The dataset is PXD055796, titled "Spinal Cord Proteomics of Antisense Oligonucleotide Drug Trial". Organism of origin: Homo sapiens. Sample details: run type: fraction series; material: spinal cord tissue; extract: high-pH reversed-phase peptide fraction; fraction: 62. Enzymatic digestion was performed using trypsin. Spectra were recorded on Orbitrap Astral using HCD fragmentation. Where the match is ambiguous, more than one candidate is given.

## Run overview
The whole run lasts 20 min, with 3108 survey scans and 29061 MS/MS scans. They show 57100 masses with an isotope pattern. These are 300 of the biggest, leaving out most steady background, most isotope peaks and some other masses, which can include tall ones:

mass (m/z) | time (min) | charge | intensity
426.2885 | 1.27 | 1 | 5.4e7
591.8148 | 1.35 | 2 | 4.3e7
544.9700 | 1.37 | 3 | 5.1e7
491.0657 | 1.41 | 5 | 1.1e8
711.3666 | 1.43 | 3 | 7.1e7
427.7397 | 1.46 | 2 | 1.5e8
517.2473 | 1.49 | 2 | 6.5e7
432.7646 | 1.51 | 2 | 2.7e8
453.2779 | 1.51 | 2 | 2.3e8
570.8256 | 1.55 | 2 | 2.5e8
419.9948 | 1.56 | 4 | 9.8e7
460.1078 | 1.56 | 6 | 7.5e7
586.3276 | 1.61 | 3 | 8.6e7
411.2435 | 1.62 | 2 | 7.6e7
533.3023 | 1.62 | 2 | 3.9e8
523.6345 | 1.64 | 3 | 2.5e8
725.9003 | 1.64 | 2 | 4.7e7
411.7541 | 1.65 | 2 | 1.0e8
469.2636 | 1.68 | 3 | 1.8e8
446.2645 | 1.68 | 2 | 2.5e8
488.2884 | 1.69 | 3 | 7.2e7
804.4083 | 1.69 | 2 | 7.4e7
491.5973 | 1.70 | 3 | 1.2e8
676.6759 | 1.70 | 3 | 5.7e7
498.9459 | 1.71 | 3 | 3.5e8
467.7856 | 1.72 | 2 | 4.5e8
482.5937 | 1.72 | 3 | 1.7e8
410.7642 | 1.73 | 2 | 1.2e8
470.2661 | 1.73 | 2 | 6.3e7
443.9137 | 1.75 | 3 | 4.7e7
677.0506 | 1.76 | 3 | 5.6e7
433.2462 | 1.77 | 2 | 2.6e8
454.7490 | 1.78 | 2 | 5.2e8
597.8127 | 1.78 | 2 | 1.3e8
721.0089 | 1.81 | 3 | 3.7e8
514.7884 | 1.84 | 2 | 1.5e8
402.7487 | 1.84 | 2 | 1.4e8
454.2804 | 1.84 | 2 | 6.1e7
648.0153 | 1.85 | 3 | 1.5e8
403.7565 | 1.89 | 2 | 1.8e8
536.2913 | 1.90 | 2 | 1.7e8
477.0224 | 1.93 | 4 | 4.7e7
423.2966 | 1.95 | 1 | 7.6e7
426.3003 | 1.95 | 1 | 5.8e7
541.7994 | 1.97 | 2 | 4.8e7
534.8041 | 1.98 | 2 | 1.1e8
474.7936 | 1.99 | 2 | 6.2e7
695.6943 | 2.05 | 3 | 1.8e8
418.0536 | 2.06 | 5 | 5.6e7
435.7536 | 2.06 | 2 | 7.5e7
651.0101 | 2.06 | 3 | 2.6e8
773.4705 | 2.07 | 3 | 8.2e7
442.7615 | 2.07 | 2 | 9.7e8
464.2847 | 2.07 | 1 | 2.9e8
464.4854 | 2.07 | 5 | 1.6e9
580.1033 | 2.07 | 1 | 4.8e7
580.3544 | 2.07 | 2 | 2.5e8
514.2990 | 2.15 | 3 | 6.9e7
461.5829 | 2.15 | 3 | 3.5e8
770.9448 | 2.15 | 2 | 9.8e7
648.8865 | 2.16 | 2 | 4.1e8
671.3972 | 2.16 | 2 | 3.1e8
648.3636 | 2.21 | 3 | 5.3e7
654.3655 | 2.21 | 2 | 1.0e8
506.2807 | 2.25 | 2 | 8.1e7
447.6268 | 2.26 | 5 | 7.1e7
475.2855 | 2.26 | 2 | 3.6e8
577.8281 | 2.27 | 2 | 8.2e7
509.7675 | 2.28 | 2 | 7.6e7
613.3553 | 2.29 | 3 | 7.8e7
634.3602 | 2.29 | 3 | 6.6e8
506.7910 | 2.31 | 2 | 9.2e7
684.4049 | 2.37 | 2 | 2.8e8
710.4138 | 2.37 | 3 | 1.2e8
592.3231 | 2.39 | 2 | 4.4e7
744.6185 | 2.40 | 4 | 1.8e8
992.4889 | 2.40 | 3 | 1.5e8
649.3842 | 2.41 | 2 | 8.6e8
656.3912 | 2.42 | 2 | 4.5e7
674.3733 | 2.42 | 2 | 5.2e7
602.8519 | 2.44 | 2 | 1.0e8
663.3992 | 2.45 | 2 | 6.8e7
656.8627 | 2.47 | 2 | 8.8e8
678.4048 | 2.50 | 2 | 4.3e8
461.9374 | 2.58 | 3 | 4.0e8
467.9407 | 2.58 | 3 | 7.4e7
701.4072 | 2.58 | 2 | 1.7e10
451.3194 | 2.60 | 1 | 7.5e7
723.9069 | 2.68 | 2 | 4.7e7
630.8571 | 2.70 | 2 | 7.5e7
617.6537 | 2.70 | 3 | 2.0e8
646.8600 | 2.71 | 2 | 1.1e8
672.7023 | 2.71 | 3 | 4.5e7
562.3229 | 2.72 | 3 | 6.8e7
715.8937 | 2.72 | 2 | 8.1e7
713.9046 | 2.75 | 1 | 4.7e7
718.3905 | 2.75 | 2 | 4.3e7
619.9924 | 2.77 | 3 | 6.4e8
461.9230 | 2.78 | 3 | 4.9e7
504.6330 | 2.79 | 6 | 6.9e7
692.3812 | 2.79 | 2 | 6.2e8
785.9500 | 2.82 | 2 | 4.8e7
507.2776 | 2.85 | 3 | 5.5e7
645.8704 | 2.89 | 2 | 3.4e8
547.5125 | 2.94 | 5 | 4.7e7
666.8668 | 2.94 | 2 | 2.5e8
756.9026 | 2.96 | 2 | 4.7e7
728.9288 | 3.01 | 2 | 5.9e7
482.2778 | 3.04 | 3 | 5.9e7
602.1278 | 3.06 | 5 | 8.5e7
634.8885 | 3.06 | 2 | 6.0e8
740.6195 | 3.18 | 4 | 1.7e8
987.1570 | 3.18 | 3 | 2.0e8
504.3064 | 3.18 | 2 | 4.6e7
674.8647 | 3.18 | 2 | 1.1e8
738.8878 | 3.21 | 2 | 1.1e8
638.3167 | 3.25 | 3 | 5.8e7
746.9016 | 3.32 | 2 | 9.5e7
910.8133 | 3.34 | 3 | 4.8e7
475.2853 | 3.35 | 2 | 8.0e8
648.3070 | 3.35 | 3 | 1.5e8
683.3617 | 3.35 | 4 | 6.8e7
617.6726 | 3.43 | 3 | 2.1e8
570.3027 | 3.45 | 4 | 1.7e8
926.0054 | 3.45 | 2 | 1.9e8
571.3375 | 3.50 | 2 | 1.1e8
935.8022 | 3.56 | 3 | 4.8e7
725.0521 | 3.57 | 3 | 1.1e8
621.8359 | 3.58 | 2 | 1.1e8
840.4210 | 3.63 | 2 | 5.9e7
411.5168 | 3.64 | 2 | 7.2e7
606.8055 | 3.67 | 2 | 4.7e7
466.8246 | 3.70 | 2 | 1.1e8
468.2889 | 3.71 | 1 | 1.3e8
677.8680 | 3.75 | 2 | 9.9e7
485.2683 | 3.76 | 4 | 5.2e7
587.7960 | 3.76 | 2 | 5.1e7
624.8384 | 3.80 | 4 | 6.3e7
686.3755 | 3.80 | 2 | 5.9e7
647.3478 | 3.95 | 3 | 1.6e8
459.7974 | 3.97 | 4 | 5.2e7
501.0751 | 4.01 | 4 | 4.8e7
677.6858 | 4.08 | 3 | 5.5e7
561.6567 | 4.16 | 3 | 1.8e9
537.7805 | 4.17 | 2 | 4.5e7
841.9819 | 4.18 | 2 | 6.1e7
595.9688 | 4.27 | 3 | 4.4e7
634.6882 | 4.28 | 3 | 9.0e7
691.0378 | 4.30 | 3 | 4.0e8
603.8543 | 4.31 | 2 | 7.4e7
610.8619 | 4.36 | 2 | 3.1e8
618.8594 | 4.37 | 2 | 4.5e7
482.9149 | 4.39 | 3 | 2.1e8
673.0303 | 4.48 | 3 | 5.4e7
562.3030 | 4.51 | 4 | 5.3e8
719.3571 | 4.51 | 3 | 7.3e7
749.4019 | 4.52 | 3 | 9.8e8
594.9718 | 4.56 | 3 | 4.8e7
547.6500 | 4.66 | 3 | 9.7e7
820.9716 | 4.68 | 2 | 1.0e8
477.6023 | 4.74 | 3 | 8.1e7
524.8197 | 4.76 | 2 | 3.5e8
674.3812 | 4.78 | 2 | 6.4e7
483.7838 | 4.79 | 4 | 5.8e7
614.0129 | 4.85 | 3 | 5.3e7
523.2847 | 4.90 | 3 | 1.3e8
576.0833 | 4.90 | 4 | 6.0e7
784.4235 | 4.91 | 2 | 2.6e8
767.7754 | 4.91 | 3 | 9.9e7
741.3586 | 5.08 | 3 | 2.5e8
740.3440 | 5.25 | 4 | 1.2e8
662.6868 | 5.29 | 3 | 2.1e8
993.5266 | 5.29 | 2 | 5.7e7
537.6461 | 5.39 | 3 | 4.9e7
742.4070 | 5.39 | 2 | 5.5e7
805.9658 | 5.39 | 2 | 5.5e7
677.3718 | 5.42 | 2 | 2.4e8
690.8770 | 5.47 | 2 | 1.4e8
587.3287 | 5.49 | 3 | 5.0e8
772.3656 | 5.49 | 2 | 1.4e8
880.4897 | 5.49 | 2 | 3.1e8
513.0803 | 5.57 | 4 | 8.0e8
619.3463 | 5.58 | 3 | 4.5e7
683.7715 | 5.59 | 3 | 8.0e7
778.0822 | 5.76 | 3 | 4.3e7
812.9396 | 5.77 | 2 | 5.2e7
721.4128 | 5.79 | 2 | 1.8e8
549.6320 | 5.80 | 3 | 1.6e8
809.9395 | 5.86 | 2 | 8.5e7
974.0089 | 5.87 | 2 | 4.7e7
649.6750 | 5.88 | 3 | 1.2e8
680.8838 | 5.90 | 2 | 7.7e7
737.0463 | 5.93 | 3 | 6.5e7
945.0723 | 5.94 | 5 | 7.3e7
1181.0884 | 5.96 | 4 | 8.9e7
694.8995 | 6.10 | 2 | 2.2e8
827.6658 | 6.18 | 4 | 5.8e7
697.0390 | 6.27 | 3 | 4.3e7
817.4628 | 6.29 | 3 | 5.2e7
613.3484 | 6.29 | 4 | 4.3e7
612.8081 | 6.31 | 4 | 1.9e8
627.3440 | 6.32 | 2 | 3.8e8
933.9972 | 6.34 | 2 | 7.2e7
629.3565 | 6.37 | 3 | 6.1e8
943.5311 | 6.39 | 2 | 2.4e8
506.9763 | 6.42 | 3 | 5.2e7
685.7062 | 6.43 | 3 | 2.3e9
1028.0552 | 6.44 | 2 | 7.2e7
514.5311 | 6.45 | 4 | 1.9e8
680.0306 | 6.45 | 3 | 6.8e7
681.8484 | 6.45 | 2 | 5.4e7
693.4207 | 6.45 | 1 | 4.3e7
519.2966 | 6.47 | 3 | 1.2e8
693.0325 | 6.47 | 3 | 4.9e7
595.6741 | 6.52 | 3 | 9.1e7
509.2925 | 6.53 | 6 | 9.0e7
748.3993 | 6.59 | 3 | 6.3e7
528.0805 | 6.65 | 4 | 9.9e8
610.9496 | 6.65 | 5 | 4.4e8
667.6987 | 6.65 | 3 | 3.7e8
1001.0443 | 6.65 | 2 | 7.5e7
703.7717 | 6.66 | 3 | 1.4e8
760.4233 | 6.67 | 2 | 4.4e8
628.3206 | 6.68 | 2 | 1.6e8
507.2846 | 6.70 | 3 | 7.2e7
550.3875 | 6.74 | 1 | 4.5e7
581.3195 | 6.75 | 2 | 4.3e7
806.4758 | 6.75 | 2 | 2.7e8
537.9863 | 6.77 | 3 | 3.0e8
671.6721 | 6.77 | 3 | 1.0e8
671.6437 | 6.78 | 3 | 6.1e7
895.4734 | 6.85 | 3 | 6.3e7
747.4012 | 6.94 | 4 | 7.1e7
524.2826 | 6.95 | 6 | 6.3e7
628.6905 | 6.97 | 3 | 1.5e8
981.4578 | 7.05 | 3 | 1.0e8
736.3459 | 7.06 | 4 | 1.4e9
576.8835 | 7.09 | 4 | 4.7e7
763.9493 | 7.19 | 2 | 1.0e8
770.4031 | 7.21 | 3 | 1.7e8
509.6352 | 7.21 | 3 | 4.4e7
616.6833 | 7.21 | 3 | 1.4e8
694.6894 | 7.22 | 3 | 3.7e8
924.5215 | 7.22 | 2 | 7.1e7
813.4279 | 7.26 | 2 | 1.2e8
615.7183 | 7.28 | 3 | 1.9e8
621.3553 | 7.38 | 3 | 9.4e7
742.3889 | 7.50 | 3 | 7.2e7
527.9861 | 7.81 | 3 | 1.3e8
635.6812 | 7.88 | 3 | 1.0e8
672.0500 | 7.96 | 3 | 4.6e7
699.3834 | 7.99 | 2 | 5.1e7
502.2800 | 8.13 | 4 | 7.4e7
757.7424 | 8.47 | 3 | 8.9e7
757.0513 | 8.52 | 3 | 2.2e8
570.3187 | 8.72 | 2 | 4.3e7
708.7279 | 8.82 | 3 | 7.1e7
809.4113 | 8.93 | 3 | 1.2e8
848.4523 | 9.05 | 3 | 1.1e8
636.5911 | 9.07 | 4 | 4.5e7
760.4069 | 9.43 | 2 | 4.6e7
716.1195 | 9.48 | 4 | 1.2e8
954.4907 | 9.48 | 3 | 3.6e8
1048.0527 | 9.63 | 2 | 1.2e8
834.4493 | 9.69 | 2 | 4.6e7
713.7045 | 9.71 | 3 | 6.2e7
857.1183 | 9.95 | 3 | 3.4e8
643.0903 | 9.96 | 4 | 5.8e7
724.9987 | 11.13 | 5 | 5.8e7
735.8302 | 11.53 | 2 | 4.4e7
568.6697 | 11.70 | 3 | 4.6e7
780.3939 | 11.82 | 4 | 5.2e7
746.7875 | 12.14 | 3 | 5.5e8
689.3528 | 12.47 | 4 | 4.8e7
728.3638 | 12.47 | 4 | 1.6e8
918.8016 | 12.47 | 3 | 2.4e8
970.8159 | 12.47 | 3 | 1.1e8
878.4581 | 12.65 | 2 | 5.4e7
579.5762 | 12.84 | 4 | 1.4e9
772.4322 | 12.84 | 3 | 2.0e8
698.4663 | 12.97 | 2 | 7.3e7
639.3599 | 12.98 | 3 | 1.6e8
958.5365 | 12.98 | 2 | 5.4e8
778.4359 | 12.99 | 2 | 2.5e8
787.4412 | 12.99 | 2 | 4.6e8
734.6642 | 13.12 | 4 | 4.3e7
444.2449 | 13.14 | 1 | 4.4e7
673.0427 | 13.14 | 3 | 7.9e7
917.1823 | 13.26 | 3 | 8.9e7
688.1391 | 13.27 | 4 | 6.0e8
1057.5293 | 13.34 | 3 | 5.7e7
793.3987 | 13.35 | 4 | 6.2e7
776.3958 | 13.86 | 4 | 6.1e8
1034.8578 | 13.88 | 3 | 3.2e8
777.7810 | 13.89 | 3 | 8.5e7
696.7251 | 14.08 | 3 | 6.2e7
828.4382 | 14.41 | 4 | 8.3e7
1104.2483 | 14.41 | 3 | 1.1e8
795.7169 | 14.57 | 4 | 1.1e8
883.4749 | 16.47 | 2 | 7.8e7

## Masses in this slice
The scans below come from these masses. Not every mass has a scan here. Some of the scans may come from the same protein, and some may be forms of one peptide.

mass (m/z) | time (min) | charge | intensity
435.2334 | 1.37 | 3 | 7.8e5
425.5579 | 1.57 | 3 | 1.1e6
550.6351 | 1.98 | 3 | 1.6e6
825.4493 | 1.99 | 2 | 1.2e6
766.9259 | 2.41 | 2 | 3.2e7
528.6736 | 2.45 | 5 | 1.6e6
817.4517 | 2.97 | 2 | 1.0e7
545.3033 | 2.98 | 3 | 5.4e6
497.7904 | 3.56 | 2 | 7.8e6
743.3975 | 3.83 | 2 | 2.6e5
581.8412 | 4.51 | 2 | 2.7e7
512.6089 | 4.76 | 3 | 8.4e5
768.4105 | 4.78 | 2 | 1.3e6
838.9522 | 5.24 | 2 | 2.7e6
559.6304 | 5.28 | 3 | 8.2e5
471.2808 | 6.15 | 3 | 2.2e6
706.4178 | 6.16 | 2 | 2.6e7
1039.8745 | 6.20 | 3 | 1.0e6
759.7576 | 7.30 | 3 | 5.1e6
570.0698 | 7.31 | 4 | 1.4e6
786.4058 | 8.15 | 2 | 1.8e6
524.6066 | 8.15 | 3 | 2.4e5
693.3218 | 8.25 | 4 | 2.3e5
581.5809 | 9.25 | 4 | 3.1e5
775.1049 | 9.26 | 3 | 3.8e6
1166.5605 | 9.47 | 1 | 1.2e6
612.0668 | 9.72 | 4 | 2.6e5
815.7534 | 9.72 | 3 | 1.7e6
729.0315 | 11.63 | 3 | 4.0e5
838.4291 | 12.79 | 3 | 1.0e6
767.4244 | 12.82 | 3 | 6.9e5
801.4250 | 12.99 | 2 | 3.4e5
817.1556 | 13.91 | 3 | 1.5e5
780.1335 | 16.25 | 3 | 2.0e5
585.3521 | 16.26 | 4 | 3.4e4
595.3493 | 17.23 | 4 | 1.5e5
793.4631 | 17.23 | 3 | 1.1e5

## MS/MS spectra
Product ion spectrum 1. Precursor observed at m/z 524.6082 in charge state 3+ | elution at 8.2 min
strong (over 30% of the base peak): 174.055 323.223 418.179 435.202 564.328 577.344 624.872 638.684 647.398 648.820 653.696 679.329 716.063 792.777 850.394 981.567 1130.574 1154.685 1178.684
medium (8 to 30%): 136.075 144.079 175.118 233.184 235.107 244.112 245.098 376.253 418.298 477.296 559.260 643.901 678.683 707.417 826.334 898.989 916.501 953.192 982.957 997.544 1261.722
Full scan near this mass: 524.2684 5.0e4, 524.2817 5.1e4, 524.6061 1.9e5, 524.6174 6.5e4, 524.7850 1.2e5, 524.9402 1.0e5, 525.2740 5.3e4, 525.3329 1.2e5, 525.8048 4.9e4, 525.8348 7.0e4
Best candidate: (+304.21)-ATIGVDFEMER - 90%
Peak annotations: {"175.118": "y1", "376.253": "b1", "418.179": "y3-17", "435.202": "y3", "477.296": "b2", "647.398": "b4", "826.334": "y6"}

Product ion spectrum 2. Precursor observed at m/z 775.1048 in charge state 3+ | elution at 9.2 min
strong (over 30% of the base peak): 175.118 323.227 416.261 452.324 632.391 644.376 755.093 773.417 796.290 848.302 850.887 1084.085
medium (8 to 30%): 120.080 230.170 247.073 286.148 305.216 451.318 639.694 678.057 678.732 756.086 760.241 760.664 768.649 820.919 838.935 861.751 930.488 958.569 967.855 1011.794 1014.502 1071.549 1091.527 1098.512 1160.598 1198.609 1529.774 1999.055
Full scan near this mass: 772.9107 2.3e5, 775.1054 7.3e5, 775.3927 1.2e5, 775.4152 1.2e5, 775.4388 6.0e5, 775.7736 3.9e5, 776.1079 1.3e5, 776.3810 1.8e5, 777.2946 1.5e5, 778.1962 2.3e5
Best candidate: (+304.21)-LVDIEEK(+304.21)DELDLQR - 90%
Peak annotations: {"175.118": "y1", "286.148": "y2-17", "305.216": "intact tag", "416.261": "y3", "632.391": "b3", "644.376": "y5", "773.417": "y6"}

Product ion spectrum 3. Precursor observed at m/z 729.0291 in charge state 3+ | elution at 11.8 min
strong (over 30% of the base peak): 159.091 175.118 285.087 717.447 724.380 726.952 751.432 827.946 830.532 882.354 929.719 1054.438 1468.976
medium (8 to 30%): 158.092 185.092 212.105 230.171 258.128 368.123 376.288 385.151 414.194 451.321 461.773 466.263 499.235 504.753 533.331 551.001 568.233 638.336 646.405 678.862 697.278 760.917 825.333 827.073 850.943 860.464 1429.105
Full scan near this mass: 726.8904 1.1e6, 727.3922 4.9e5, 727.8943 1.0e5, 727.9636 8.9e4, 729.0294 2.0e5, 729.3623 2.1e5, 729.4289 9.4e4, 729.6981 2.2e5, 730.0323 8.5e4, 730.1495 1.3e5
Best candidate: (+304.21)-VELALWDTAGQEDYDR - 99%
Peak annotations: {"158.092": "y1-17", "159.091": "W immonium", "175.118": "y1", "376.288": "a1", "533.331": "b2", "568.233": "y4", "646.405": "b3", "697.278": "y5", "717.447": "b4", "825.333": "y6", "830.532": "b5", "882.354": "y7", "1054.438": "y9"}

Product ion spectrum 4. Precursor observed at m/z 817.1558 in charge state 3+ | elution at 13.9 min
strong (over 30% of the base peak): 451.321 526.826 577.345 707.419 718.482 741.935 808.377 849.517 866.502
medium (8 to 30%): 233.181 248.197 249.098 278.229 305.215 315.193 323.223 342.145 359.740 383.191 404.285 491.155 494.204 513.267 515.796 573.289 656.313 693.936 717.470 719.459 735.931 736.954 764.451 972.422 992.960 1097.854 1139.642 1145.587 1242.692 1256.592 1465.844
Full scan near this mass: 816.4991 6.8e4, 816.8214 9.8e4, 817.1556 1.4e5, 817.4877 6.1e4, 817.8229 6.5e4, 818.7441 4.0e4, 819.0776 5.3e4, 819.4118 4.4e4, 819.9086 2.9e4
Best candidate: (+304.21)-WK(+304.21)ETLFSVMPGLK(+304.21) with an M+1 precursor - 99%
Peak annotations: {"305.215": "intact tag", "359.740": "y4^2", "451.321": "y1", "526.826": "b3^2", "577.345": "b4^2", "707.419": "b6^2", "718.482": "y4", "741.935": "b7-18^2", "849.517": "y5"}

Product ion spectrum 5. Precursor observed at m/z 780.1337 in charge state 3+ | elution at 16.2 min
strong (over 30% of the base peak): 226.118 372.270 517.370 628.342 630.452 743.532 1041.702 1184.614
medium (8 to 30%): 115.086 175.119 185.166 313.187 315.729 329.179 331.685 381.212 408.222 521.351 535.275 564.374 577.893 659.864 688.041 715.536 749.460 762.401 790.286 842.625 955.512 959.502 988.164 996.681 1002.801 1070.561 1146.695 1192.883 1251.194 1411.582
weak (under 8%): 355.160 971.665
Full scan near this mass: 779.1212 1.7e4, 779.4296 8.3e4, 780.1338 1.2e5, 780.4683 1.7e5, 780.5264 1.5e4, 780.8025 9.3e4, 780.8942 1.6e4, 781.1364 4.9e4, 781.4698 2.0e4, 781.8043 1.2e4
Best candidate: (+304.21)-VLLLVQALPQISMPQEVR - 90%
Peak annotations: {"175.119": "y1", "226.118": "int. PQ", "313.187": "int. QAL", "355.160": "int. PQE", "517.370": "b2", "535.275": "y9-18^2", "628.342": "y5", "630.452": "b3", "743.532": "b4", "959.502": "y8", "1041.702": "b7", "1184.614": "y10"}

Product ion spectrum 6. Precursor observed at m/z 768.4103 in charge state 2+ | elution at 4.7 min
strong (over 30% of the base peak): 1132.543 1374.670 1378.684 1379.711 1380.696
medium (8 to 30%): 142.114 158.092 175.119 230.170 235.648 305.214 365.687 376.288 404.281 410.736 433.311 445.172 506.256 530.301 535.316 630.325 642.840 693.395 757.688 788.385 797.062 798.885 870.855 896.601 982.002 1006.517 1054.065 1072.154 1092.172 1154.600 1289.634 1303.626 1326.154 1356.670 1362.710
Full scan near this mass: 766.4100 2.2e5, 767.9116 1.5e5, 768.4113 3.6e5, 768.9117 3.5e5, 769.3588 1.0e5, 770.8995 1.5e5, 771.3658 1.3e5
Best candidate: (+304.21)-VSAWEEVQQR - 90%
Peak annotations: {"158.092": "y1-17", "175.119": "y1", "305.214": "intact tag", "376.288": "a1", "404.281": "b1", "530.301": "y4", "788.385": "y6", "1006.517": "b6", "1132.543": "y9"}

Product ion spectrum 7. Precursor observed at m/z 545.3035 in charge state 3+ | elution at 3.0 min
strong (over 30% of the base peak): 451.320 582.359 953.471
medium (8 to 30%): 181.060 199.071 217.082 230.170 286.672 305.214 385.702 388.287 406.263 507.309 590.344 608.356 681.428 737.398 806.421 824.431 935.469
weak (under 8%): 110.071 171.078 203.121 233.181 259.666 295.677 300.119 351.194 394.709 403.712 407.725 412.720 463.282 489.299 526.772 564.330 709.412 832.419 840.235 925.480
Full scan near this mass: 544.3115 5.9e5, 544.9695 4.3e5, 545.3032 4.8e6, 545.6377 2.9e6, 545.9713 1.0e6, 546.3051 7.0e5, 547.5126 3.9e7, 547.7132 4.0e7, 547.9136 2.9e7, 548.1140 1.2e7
Best candidate: (+304.21)-TTTESEVMK(+304.21) - 99%
Peak annotations: {"199.071": "int. ES-18", "217.082": "int. ES", "305.214": "intact tag", "406.263": "b1", "451.320": "y1", "489.299": "b2-18", "507.309": "b2", "582.359": "y2", "590.344": "b3-18", "608.356": "b3", "681.428": "y3", "737.398": "b4", "806.421": "b5-18", "824.431": "b5", "925.480": "a6", "935.469": "b6-18", "953.471": "b6"}

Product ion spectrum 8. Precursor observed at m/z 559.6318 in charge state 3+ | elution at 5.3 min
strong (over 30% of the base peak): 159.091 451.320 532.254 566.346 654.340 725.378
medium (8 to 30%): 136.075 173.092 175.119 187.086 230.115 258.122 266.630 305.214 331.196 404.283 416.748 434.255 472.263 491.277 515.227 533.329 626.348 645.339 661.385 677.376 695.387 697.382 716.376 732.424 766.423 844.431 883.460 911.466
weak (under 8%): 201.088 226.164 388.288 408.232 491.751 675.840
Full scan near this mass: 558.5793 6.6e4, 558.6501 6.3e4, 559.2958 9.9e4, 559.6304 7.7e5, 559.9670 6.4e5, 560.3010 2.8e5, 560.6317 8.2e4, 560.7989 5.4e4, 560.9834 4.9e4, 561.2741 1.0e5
Best candidate: (+304.21)-EGYAWAEDK(+304.21) - 99%
Peak annotations: {"136.075": "Y immonium", "159.091": "W immonium", "173.092": "int. AE-28", "201.088": "int. AE", "226.164": "y1^2", "258.122": "int. AW", "305.214": "intact tag", "434.255": "b1", "451.320": "y1", "491.277": "b2", "566.346": "y2", "626.348": "a3", "654.340": "b3", "677.376": "y3-18", "695.387": "y3", "697.382": "a4", "725.378": "b4", "766.423": "y4", "883.460": "a5", "911.466": "b5"}
Further peaks fit a co-eluting peptide: (+304.21)-VEQATQAIPMER/3 at m/z 559.64, with y1 175.119, y4 532.254, y5 645.339, b3 661.385, y6 716.376, b4 732.424, y7 844.431

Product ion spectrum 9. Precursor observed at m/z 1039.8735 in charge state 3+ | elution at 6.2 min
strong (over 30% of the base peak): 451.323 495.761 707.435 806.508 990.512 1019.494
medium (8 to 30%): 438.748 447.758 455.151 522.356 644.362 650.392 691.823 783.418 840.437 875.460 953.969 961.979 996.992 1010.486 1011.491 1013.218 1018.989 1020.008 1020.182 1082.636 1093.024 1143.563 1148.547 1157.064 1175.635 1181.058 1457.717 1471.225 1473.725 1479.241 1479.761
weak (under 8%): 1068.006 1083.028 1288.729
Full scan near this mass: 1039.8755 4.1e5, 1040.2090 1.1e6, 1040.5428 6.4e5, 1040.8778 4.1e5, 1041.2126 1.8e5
Best candidate: (+304.21)-TSRPEN(+0.98)AIIYNNNEDFQVGQAK(+304.21) - 35%
Peak annotations: {"451.323": "y1", "495.761": "b6^2", "522.356": "y2", "644.362": "b9^2", "707.435": "y4", "806.508": "y5", "990.512": "b6", "1010.486": "b15-17^2", "1018.989": "b15^2"}

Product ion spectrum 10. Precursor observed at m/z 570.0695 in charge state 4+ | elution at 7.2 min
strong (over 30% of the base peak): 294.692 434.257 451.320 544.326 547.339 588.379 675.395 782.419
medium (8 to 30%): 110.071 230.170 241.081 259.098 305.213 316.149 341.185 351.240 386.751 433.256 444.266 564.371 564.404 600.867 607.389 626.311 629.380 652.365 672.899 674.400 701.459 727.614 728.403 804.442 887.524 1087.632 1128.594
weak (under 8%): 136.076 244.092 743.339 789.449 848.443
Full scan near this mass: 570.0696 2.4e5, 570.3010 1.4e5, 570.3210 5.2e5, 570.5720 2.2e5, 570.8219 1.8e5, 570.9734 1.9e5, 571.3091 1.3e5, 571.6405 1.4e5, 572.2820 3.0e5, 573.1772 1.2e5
Best candidate: (+304.21)-ELQEESGLTVDALHK(+304.21) - 99%
Peak annotations: {"110.071": "H immonium", "294.692": "y2^2", "305.213": "intact tag", "316.149": "int. TVD", "351.240": "y3^2", "386.751": "y4^2", "434.257": "b1", "444.266": "y5^2", "451.320": "y1", "544.326": "y7^2", "547.339": "b2", "588.379": "y2", "600.867": "y8^2", "629.380": "y9^2", "672.899": "y10^2", "675.395": "b3", "701.459": "y3", "728.403": "y11-18^2", "804.442": "b4", "887.524": "y5", "1087.632": "y7"}

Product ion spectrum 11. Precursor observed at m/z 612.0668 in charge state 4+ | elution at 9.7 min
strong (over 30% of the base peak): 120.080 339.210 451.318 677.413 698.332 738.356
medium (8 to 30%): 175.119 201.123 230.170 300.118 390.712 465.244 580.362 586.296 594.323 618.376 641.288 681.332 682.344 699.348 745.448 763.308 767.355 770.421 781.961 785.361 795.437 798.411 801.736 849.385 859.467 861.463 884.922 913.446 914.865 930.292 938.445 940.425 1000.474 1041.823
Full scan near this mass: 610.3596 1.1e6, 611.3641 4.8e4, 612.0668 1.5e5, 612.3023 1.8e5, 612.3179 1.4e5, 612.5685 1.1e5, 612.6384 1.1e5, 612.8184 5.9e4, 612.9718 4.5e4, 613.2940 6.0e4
Best candidate: (+304.21)-C(+57.02)FSVDSPDSLENIPEK(+304.21) - 99%
Peak annotations: {"120.080": "F immonium", "201.123": "int. SL", "300.118": "int. DSP", "339.210": "y3^2", "451.318": "y1", "465.244": "b1", "580.362": "y2", "677.413": "y3", "681.332": "b3-18", "699.348": "b3", "770.421": "a4", "798.411": "b4", "913.446": "b5", "1000.474": "b6"}

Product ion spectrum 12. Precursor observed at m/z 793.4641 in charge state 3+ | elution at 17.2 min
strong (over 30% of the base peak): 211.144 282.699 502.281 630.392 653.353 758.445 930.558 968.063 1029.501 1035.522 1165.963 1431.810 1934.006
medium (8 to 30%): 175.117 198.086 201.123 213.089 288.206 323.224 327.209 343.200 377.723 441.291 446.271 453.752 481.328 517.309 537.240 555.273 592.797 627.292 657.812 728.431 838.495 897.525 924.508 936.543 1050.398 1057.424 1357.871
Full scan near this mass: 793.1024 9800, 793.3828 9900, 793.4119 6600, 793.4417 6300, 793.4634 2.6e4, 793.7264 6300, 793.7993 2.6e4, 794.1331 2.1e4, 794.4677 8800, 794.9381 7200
Best candidate: (+304.21)-ANYLASPPLVIAYAIAGTIR - 90%
Peak annotations: {"175.117": "y1", "288.206": "y2", "446.271": "y4", "517.309": "y5", "630.392": "y6", "653.353": "b3", "924.508": "b6", "936.543": "y18-17^2"}

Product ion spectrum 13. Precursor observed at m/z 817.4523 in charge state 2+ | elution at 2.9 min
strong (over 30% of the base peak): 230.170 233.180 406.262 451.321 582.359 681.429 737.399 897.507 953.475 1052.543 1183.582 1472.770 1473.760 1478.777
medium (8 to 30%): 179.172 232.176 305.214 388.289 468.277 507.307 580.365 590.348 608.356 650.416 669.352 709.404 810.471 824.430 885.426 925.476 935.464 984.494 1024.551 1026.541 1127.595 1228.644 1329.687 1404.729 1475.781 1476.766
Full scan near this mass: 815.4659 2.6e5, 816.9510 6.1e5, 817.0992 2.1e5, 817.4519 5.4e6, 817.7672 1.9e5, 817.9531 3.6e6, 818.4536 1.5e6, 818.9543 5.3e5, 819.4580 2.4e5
The same neutral mass as scan 7, at another charge and at about the same time. Shared peaks include that scan's b2, b3, b4, b5, b6, y1, y2 and y3.
Best candidate: (+304.21)-TTTESEVMK(+304.21) - 99%
Peak annotations: {"305.214": "intact tag", "406.262": "b1", "451.321": "y1", "507.307": "b2", "580.365": "a3", "582.359": "y2", "590.348": "b3-18", "608.356": "b3", "681.429": "y3", "709.404": "a4", "737.399": "b4", "810.471": "y4", "824.430": "b5", "897.507": "y5", "925.476": "a6", "935.464": "b6-18", "953.475": "b6", "1024.551": "a7", "1026.541": "y6", "1052.543": "b7", "1127.595": "y7", "1183.582": "b8", "1228.644": "y8"}

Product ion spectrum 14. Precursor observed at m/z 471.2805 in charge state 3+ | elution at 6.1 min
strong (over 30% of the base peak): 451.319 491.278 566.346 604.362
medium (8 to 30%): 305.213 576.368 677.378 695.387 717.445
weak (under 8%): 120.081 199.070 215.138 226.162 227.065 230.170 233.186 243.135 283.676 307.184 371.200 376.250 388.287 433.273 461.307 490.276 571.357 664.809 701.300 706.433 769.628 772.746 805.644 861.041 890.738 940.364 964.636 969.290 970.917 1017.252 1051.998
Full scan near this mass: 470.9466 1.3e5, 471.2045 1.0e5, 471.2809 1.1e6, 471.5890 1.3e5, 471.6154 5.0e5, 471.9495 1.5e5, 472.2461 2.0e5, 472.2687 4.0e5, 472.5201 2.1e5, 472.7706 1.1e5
Best candidate: (+304.21)-ADILEDK(+304.21) - 99%
Peak annotations: {"215.138": "int. LE-28", "226.162": "y1^2", "243.135": "int. LE", "283.676": "y2^2", "305.213": "intact tag", "376.250": "b1", "451.319": "y1", "491.278": "b2", "566.346": "y2", "576.368": "a3", "604.362": "b3", "677.378": "y3-18", "695.387": "y3", "717.445": "b4"}

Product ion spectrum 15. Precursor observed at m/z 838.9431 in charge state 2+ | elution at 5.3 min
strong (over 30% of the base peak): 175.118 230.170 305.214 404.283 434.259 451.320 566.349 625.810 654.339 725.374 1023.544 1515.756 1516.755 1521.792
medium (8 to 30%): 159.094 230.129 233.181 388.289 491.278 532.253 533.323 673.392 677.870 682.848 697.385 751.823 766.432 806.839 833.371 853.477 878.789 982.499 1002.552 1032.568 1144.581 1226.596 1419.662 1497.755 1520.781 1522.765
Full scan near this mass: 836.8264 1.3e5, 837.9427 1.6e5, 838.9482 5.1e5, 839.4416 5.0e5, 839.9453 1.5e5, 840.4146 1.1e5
Same neutral mass as scan 8, at another charge and at about the same time. The peaks in common include scan 8's b1, b2, b3, b4, y1, y2 and y4.
Best candidate: (+304.21)-EGYAWAEDK(+304.21) - 99%
Peak annotations: {"159.094": "W immonium", "305.214": "intact tag", "434.259": "b1", "451.320": "y1", "491.278": "b2", "566.349": "y2", "654.339": "b3", "697.385": "a4", "725.374": "b4", "766.432": "y4", "982.499": "b6", "1023.544": "y6", "1226.596": "y8-17"}

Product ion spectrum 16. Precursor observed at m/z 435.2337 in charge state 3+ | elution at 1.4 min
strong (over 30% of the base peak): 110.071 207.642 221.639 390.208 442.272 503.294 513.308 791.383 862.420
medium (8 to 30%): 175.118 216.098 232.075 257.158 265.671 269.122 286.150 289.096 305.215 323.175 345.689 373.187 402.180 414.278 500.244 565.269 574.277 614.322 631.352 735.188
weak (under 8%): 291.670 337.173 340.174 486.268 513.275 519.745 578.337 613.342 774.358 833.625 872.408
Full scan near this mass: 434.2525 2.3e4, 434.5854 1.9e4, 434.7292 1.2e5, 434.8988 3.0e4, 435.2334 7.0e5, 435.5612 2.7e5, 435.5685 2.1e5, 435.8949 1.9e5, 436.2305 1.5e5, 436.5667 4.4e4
Best candidate: (+304.21)-HAC(+57.02)QLSQR - 99%
Peak annotations: {"110.071": "H immonium", "175.118": "y1", "216.098": "int. SQ", "221.639": "b1^2", "232.075": "int. AC(+57.02)", "257.158": "b2^2", "286.150": "y2-17", "289.096": "int. C(+57.02)Q", "305.215": "intact tag", "337.173": "b3^2", "373.187": "y3-17", "390.208": "y3", "402.180": "int. C(+57.02)QL", "414.278": "a1", "442.272": "b1", "486.268": "y4-17", "503.294": "y4", "513.308": "b2", "613.342": "y5-18", "614.322": "y5-17", "631.352": "y5", "774.358": "y6-17", "791.383": "y6", "862.420": "y7"}

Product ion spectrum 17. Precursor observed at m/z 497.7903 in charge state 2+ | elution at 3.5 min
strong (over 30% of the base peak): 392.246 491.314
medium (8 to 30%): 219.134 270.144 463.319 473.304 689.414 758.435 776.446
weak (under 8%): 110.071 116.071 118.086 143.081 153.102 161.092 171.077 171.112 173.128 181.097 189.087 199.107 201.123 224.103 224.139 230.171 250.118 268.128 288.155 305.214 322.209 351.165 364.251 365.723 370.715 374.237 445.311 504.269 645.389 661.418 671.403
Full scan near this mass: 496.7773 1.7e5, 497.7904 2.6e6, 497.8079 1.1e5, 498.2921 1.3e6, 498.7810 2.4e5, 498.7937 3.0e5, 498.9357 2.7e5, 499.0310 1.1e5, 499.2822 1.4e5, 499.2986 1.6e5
Best candidate: (+304.21)-SVPTSTV - 98%
Peak annotations: {"118.086": "y1", "161.092": "int. TS-28", "171.077": "int. TS-18", "171.112": "int. PT-28", "181.097": "int. PT-18", "189.087": "int. TS", "199.107": "int. PT", "201.123": "y2-18", "219.134": "y2", "288.155": "y3-18", "305.214": "intact tag", "364.251": "a1", "392.246": "b1", "463.319": "a2", "473.304": "b2-18", "491.314": "b2", "504.269": "y5", "661.418": "a4", "671.403": "b4-18", "689.414": "b4", "758.435": "b5-18", "776.446": "b5"}

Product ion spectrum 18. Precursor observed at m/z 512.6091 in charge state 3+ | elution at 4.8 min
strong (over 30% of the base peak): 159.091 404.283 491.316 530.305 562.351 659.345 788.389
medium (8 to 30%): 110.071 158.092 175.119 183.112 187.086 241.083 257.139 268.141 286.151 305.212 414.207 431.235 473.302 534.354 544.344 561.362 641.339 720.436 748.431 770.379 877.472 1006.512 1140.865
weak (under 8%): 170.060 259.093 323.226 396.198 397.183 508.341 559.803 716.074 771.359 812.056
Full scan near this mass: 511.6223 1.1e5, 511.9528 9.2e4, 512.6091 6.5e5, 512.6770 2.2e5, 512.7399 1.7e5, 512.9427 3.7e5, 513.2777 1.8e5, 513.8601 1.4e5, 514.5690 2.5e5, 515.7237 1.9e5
The same neutral mass as scan 6, in a different charge state and at about the same time. Shared peaks include scan 6's b1, b6, y1, y4 and y6.
Best candidate: (+304.21)-VSAWEEVQQR - 99%
Peak annotations: {"158.092": "y1-17", "159.091": "W immonium", "175.119": "y1", "241.083": "int. EE-18", "257.139": "y4-17^2", "259.093": "int. EE", "286.151": "y2-17", "305.212": "intact tag", "404.283": "b1", "414.207": "y3-17", "431.235": "y3", "473.302": "b2-18", "491.316": "b2", "530.305": "y4", "534.354": "a3", "544.344": "b3-18", "562.351": "b3", "641.339": "y5-18", "659.345": "y5", "720.436": "a4", "748.431": "b4", "770.379": "y6-18", "771.359": "y6-17", "788.389": "y6", "877.472": "b5", "1006.512": "b6"}

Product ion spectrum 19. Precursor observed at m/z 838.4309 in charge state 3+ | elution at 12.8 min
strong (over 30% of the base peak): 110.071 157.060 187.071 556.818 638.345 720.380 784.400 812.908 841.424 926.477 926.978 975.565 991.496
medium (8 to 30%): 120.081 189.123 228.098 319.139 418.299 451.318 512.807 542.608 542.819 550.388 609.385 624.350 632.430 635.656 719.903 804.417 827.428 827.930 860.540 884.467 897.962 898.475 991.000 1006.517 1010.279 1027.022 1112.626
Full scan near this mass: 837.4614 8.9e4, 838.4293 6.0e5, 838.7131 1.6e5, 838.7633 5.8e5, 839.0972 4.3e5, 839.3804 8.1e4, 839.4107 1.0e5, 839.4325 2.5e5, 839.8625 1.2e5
Best candidate: (+304.21)-ILTVEDHYYEGGIGEAVSSAV - 99%
Peak annotations: {"110.071": "H immonium", "187.071": "int. EG", "189.123": "y2", "418.299": "b1", "556.818": "b7^2", "632.430": "b3", "638.345": "b8^2", "784.400": "b10^2", "812.908": "b11^2", "841.424": "b12^2", "860.540": "b5", "897.962": "b13^2", "926.477": "b14^2", "926.978": "b14^2 isotope", "975.565": "b6", "991.000": "b15^2", "1112.626": "b7"}

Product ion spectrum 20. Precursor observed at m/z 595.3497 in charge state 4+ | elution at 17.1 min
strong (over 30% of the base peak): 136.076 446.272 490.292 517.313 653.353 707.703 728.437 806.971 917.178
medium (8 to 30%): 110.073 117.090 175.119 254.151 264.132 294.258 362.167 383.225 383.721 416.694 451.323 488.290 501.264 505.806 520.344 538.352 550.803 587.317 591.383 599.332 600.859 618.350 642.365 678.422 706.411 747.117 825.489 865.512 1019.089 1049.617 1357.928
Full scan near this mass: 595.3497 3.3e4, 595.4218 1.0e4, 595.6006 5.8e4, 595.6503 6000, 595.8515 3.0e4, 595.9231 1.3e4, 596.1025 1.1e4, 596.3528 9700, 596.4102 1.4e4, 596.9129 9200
Same neutral mass as scan 12, in a different charge state and at about the same time. The peaks in common include scan 12's b3, y1, y4 and y5.
Best candidate: (+304.21)-ANYLASPPLVIAYAIAGTIR - 90%
Peak annotations: {"136.076": "Y immonium", "175.119": "y1", "446.272": "y4", "490.292": "b2", "517.313": "y5", "520.344": "int. PPLVI", "591.383": "int. PPLVIA", "653.353": "b3", "806.971": "y16^2"}

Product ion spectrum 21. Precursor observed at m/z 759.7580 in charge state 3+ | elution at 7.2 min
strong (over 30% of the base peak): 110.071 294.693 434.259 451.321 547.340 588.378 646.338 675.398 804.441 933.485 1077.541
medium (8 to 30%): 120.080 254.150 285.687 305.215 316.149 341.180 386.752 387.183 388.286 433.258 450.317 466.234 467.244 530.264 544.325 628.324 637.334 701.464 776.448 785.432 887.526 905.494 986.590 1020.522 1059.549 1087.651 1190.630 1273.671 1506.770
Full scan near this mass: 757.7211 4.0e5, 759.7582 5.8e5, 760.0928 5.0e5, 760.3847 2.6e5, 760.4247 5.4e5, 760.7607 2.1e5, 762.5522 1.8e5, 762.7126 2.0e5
Same neutral mass as scan 10, at another charge and at about the same time. Recurring here: scan 10's y1, y2, y2^2, y3, y4^2, y5, y7 and y7^2.
Best candidate: (+304.21)-ELQEESGLTVDALHK(+304.21) - 99%
Peak annotations: {"110.071": "H immonium", "294.693": "y2^2", "305.215": "intact tag", "316.149": "int. TVD", "386.752": "y4^2", "434.259": "b1", "451.321": "y1", "544.325": "y7^2", "547.340": "b2", "588.378": "y2", "675.398": "b3", "701.464": "y3", "776.448": "a4", "804.441": "b4", "887.526": "y5", "905.494": "a5", "933.485": "b5", "986.590": "y6", "1020.522": "b6", "1077.541": "b7", "1087.651": "y7", "1190.630": "b8", "1273.671": "b9-18"}

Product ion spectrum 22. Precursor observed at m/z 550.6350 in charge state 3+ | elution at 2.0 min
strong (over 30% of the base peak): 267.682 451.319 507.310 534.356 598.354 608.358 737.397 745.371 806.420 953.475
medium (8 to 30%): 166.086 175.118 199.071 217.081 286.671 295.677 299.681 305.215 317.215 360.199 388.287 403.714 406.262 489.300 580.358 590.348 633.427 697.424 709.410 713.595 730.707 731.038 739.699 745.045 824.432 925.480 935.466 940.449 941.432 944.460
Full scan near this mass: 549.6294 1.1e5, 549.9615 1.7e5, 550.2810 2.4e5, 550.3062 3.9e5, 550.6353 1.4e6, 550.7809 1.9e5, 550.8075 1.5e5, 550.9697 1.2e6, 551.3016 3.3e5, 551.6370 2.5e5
Compared with scan 13, this peptide measures about 15.99 Da heavier. Shared peaks include scan 13's b1, b2, b3, b4, b5, b6 and y1. Shifted by that mass: scan 13's y2 to 598.354, y3 to 697.424.
Best candidate: (+304.21)-TTTESEVM(+15.99)K(+304.21) - 99%
Peak annotations: {"199.071": "int. ES-18", "217.081": "int. ES", "267.682": "y2-64^2", "299.681": "y2^2", "305.215": "intact tag", "406.262": "b1", "451.319": "y1", "489.300": "b2-18", "507.310": "b2", "534.356": "y2-64", "580.358": "a3", "590.348": "b3-18", "598.354": "y2", "608.358": "b3", "633.427": "y3-64", "697.424": "y3", "737.397": "b4", "806.420": "b5-18", "824.432": "b5", "925.480": "a6", "935.466": "b6-18", "953.475": "b6"}

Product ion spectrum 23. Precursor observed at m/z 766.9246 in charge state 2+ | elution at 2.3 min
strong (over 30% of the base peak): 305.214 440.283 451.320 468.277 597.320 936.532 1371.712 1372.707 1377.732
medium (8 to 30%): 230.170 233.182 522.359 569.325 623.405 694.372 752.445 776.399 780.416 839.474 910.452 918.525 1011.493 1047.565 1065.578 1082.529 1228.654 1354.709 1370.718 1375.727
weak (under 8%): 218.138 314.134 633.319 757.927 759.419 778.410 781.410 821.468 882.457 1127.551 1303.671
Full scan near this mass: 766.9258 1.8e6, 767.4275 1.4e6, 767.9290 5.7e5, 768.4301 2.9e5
Best candidate: (+304.21)-YEPSETAK(+304.21) - 99%
Peak annotations: {"305.214": "intact tag", "314.134": "int. EPS", "440.283": "a1", "451.320": "y1", "468.277": "b1", "522.359": "y2", "569.325": "a2", "597.320": "b2", "623.405": "y3", "694.372": "b3", "752.445": "y4", "757.927": "p-18^2", "781.410": "b4", "821.468": "y5-18", "839.474": "y5", "882.457": "a5", "910.452": "b5", "918.525": "y6-18", "936.532": "y6", "1011.493": "b6", "1047.565": "y7-18", "1065.578": "y7", "1082.529": "b7"}

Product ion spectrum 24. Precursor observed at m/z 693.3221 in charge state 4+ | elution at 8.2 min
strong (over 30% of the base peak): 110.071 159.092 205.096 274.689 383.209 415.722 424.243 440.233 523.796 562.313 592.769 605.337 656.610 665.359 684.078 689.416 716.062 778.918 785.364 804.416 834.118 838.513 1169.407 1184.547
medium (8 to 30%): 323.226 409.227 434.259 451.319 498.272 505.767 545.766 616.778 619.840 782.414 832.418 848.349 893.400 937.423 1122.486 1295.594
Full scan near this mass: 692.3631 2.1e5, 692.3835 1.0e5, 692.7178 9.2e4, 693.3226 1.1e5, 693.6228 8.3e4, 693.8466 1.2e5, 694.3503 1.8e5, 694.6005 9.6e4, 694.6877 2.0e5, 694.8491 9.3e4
Best candidate: (+304.21)-SFGWDSSEAWQQHDVQELC(+57.02)R with an M+1 precursor - 70%
Peak annotations: {"110.071": "H immonium", "159.092": "W immonium", "782.414": "b4", "785.364": "y12^2", "893.400": "y14^2", "1184.547": "y9"}

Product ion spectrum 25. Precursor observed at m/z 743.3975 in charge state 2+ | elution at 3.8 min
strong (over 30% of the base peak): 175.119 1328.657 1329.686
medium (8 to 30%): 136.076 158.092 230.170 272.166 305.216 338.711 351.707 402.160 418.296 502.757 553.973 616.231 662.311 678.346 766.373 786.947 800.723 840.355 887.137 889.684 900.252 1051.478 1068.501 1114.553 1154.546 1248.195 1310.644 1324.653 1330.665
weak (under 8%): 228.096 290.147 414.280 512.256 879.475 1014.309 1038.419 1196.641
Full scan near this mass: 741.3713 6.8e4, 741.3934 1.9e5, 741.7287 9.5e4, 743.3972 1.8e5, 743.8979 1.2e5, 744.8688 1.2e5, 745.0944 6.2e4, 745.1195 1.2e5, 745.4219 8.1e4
Best candidate: (+304.21)-IQSSALYEDR - 70%
Peak annotations: {"136.076": "Y immonium", "158.092": "y1-17", "175.119": "y1", "290.147": "y2", "305.216": "intact tag", "402.160": "y3-17", "418.296": "b1", "766.373": "y6", "1051.478": "y9-17", "1068.501": "y9", "1196.641": "b8"}

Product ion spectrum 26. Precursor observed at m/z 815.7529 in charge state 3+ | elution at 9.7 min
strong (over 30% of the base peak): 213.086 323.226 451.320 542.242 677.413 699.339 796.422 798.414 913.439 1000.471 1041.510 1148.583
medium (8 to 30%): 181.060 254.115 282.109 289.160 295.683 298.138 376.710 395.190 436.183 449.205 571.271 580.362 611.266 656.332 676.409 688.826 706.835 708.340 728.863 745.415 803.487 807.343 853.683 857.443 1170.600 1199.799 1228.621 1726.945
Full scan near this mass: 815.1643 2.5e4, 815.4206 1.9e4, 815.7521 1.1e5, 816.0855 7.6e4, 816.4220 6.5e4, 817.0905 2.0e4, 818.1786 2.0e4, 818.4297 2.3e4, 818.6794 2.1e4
Same neutral mass as scan 11, at another charge and at about the same time. The peaks in common include scan 11's b3, b4, b5, b6, y1, y2 and y3.
Best candidate: (+304.21)-C(+57.02)FSVDSPDSLENIPEK(+304.21) - 90%
Peak annotations: {"449.205": "int. FSVD", "451.320": "y1", "542.242": "int. PDSLE", "580.362": "y2", "677.413": "y3", "699.339": "b3", "798.414": "b4", "913.439": "b5", "1000.471": "b6"}

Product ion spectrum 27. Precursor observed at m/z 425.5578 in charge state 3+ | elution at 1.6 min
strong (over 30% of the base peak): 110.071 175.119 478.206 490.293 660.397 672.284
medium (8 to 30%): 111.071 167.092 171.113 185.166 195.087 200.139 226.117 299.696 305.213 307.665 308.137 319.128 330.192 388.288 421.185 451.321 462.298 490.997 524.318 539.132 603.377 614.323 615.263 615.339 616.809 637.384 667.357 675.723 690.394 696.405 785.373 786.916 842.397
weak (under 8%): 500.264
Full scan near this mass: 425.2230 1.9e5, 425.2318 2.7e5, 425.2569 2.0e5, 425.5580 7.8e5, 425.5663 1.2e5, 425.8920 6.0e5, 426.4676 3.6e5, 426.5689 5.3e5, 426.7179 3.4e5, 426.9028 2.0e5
Best candidate: (+304.21)-GAGLGHGMDR - 99%
Peak annotations: {"110.071": "H immonium", "167.092": "int. GH-28", "171.113": "int. GL", "175.119": "y1", "195.087": "int. GH", "305.213": "intact tag", "308.137": "y5^2", "421.185": "y3", "462.298": "a3", "478.206": "y4", "490.293": "b3", "603.377": "b4", "615.263": "y5", "660.397": "b5", "672.284": "y6", "785.373": "y7", "842.397": "y8"}

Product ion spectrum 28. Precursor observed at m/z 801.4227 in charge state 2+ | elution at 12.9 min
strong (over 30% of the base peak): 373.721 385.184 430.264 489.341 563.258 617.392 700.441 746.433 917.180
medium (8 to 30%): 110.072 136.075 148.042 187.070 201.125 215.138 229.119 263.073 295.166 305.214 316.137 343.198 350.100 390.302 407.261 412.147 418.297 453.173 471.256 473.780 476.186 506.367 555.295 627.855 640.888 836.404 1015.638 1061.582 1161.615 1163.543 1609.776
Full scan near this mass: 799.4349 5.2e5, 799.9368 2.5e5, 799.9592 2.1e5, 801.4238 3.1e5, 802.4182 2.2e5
Best candidate: (+304.21)-LAQELSDM(+15.99)VIY - 99%
Peak annotations: {"136.075": "Y immonium", "295.166": "y2", "305.214": "intact tag", "350.100": "int. SDM(+15.99)", "390.302": "a1", "418.297": "b1", "489.341": "b2", "617.392": "b3", "746.433": "b4", "1061.582": "b7"}

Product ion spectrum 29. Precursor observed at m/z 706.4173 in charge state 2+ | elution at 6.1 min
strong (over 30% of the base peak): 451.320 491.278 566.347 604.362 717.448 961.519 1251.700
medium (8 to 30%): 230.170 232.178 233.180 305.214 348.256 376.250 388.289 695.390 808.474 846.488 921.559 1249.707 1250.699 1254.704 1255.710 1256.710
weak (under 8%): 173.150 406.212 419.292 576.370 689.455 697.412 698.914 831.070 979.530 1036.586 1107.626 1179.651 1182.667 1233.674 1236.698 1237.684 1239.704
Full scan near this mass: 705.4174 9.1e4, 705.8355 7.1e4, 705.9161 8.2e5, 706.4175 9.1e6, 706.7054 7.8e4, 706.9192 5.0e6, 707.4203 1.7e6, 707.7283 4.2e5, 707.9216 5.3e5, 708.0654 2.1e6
The same neutral mass as scan 14, at another charge and at about the same time. The peaks in common include scan 14's b1, b2, b3, b4, y1, y2 and y3.
Best candidate: (+304.21)-ADILEDK(+304.21) - 99%
Peak annotations: {"305.214": "intact tag", "348.256": "a1", "376.250": "b1", "451.320": "y1", "491.278": "b2", "566.347": "y2", "576.370": "a3", "604.362": "b3", "689.455": "a4", "695.390": "y3", "697.412": "p-18^2", "717.448": "b4", "808.474": "y4", "846.488": "b5", "921.559": "y5", "961.519": "b6", "1036.586": "y6"}

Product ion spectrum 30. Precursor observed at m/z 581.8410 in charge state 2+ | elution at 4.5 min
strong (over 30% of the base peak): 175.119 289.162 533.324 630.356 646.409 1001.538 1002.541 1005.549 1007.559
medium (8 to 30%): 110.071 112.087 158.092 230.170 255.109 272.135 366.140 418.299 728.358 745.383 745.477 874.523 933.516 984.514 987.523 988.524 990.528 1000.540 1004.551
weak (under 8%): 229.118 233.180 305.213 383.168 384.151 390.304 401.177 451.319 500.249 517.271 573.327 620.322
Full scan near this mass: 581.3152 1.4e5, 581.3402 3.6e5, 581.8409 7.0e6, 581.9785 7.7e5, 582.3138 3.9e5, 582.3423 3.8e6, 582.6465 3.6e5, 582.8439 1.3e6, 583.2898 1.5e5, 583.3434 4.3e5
Best candidate: (+304.21)-IDIVENR - 99%
Peak annotations: {"112.087": "R-17 immonium", "158.092": "y1-17", "175.119": "y1", "229.118": "int. DI", "272.135": "y2-17", "289.162": "y2", "305.213": "intact tag", "390.304": "a1", "401.177": "y3-17", "418.299": "b1", "500.249": "y4-17", "517.271": "y4", "533.324": "b2", "573.327": "p-17^2", "630.356": "y5", "646.409": "b3", "728.358": "y6-17", "745.383": "y6", "745.477": "b4", "874.523": "b5"}

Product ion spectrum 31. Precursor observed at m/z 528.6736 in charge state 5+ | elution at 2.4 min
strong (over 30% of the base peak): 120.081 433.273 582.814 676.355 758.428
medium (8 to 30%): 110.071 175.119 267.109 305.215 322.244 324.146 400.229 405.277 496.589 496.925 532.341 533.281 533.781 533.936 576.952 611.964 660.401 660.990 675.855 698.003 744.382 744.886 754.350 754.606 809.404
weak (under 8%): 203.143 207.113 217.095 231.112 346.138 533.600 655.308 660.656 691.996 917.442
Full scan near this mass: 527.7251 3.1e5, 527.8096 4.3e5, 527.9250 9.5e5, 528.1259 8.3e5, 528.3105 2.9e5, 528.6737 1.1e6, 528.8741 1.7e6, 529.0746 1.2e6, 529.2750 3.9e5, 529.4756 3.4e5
Best candidate: (+304.21)-QVQFSEEHWVHESGRPVQR - 99%
Peak annotations: {"110.071": "H immonium", "120.081": "F immonium", "175.119": "y1", "267.109": "int. EH", "305.215": "intact tag", "324.146": "int. HW", "400.229": "y7^2", "405.277": "a1", "433.273": "b1", "496.589": "y12^3", "496.925": "y12^3 isotope", "532.341": "b2", "533.281": "y9^2", "533.781": "y9^2 isotope", "582.814": "y10^2", "660.401": "b3", "660.656": "y16^3", "660.990": "y16^3 isotope", "675.855": "y11^2", "744.382": "y12^2", "744.886": "y12^2 isotope"}

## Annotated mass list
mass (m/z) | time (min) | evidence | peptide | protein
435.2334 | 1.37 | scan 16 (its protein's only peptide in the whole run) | (+304.21)-HAC(+57.02)QLSQR | PDXDC1 (rests on one peptide)
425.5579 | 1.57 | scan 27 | (+304.21)-GAGLGHGMDR | HNRNPM
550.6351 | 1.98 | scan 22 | (+304.21)-TTTESEVM(+15.99)K(+304.21) | MTHFD1
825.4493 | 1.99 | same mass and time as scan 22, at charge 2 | (+304.21)-TTTESEVM(+15.99)K(+304.21) | MTHFD1
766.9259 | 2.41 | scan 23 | (+304.21)-YEPSETAK(+304.21) | PLCD1
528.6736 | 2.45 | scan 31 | (+304.21)-QVQFSEEHWVHESGRPVQR | HSPG2
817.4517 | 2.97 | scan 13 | (+304.21)-TTTESEVMK(+304.21) | MTHFD1
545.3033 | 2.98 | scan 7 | (+304.21)-TTTESEVMK(+304.21) | MTHFD1
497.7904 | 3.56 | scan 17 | (+304.21)-SVPTSTV | TKT
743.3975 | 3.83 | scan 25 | (+304.21)-IQSSALYEDR (uncertain) | ASS1, if the peptide is right
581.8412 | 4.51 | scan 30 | (+304.21)-IDIVENR | ASS1
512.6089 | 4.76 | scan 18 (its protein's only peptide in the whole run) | (+304.21)-VSAWEEVQQR | ARFGEF1 (rests on one peptide)
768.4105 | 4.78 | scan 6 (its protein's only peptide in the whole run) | (+304.21)-VSAWEEVQQR | ARFGEF1 (rests on one peptide)
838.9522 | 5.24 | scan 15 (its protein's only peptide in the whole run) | (+304.21)-EGYAWAEDK(+304.21) | RTCB (rests on one peptide)
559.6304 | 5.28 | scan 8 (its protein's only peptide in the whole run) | (+304.21)-EGYAWAEDK(+304.21) | RTCB (rests on one peptide)
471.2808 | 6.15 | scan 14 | (+304.21)-ADILEDK(+304.21) | HNRNPM
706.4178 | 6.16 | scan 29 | (+304.21)-ADILEDK(+304.21) | HNRNPM
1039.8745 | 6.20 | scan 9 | (+304.21)-TSRPEN(+0.98)AIIYNNNEDFQVGQAK(+304.21) (only a guess) | TKT, if the peptide is right
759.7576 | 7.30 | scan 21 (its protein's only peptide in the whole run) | (+304.21)-ELQEESGLTVDALHK(+304.21) | NUDT1 (rests on one peptide)
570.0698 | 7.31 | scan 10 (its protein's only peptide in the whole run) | (+304.21)-ELQEESGLTVDALHK(+304.21) | NUDT1 (rests on one peptide)
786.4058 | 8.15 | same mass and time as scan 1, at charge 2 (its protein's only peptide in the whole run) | (+304.21)-ATIGVDFEMER | RAB34 (rests on one peptide)
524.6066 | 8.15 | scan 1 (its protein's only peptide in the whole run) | (+304.21)-ATIGVDFEMER | RAB34 (rests on one peptide)
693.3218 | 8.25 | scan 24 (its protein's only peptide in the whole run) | (+304.21)-SFGWDSSEAWQQHDVQELC(+57.02)R with an M+1 precursor (uncertain) | USP47, if the peptide is right (rests on one peptide)
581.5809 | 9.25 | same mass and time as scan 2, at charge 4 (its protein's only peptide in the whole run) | (+304.21)-LVDIEEK(+304.21)DELDLQR | RASA4 (or a close relative) (rests on one peptide)
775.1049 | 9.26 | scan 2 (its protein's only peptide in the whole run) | (+304.21)-LVDIEEK(+304.21)DELDLQR | RASA4 (or a close relative) (rests on one peptide)
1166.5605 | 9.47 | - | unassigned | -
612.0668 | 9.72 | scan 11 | (+304.21)-C(+57.02)FSVDSPDSLENIPEK(+304.21) | RHOB
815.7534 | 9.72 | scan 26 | (+304.21)-C(+57.02)FSVDSPDSLENIPEK(+304.21) | RHOB
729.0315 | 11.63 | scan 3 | (+304.21)-VELALWDTAGQEDYDR | RHOB (or a close relative)
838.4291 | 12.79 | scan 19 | (+304.21)-ILTVEDHYYEGGIGEAVSSAV | TKT
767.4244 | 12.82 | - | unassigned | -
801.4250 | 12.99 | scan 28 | (+304.21)-LAQELSDM(+15.99)VIY | PLCD1
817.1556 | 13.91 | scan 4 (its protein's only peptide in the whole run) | (+304.21)-WK(+304.21)ETLFSVMPGLK(+304.21) with an M+1 precursor | ITIH4 (rests on one peptide)
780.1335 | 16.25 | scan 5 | (+304.21)-VLLLVQALPQISMPQEVR | HSPG2
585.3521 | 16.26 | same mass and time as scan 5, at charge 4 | (+304.21)-VLLLVQALPQISMPQEVR | HSPG2
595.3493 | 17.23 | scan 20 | (+304.21)-ANYLASPPLVIAYAIAGTIR | ACO1
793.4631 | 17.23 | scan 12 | (+304.21)-ANYLASPPLVIAYAIAGTIR | ACO1

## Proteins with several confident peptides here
- Scans 3, 11 and 26: 2 peptides of Rho-related GTP-binding protein RhoB (RHOB, P62745). These scans cover residues 53-68 and 83-98 of its 196 residues. 1 of the peptides could also come from a close relative.
- Scans 5 and 31: 2 peptides of Basement membrane-specific heparan sulfate proteoglycan core protein (HSPG2, P98160). These scans cover residues 661-679 and 3568-3585 of its 4391 residues.
- Scans 14, 27 and 29: 2 peptides of Heterogeneous nuclear ribonucleoprotein M (HNRNPM, P52272). These scans cover residues 233-239 and 420-429 of its 730 residues.
- Scans 17 and 19: 2 peptides of Transketolase (TKT, P29401). These scans cover residues 439-445 and 556-576 of its 623 residues. Scan 9 may belong here too.
- Scans 23 and 28: 2 peptides of 1-phosphatidylinositol 4,5-bisphosphate phosphodiesterase delta-1 (PLCD1, P51178). These scans cover residues 258-265 and 488-498 of its 756 residues.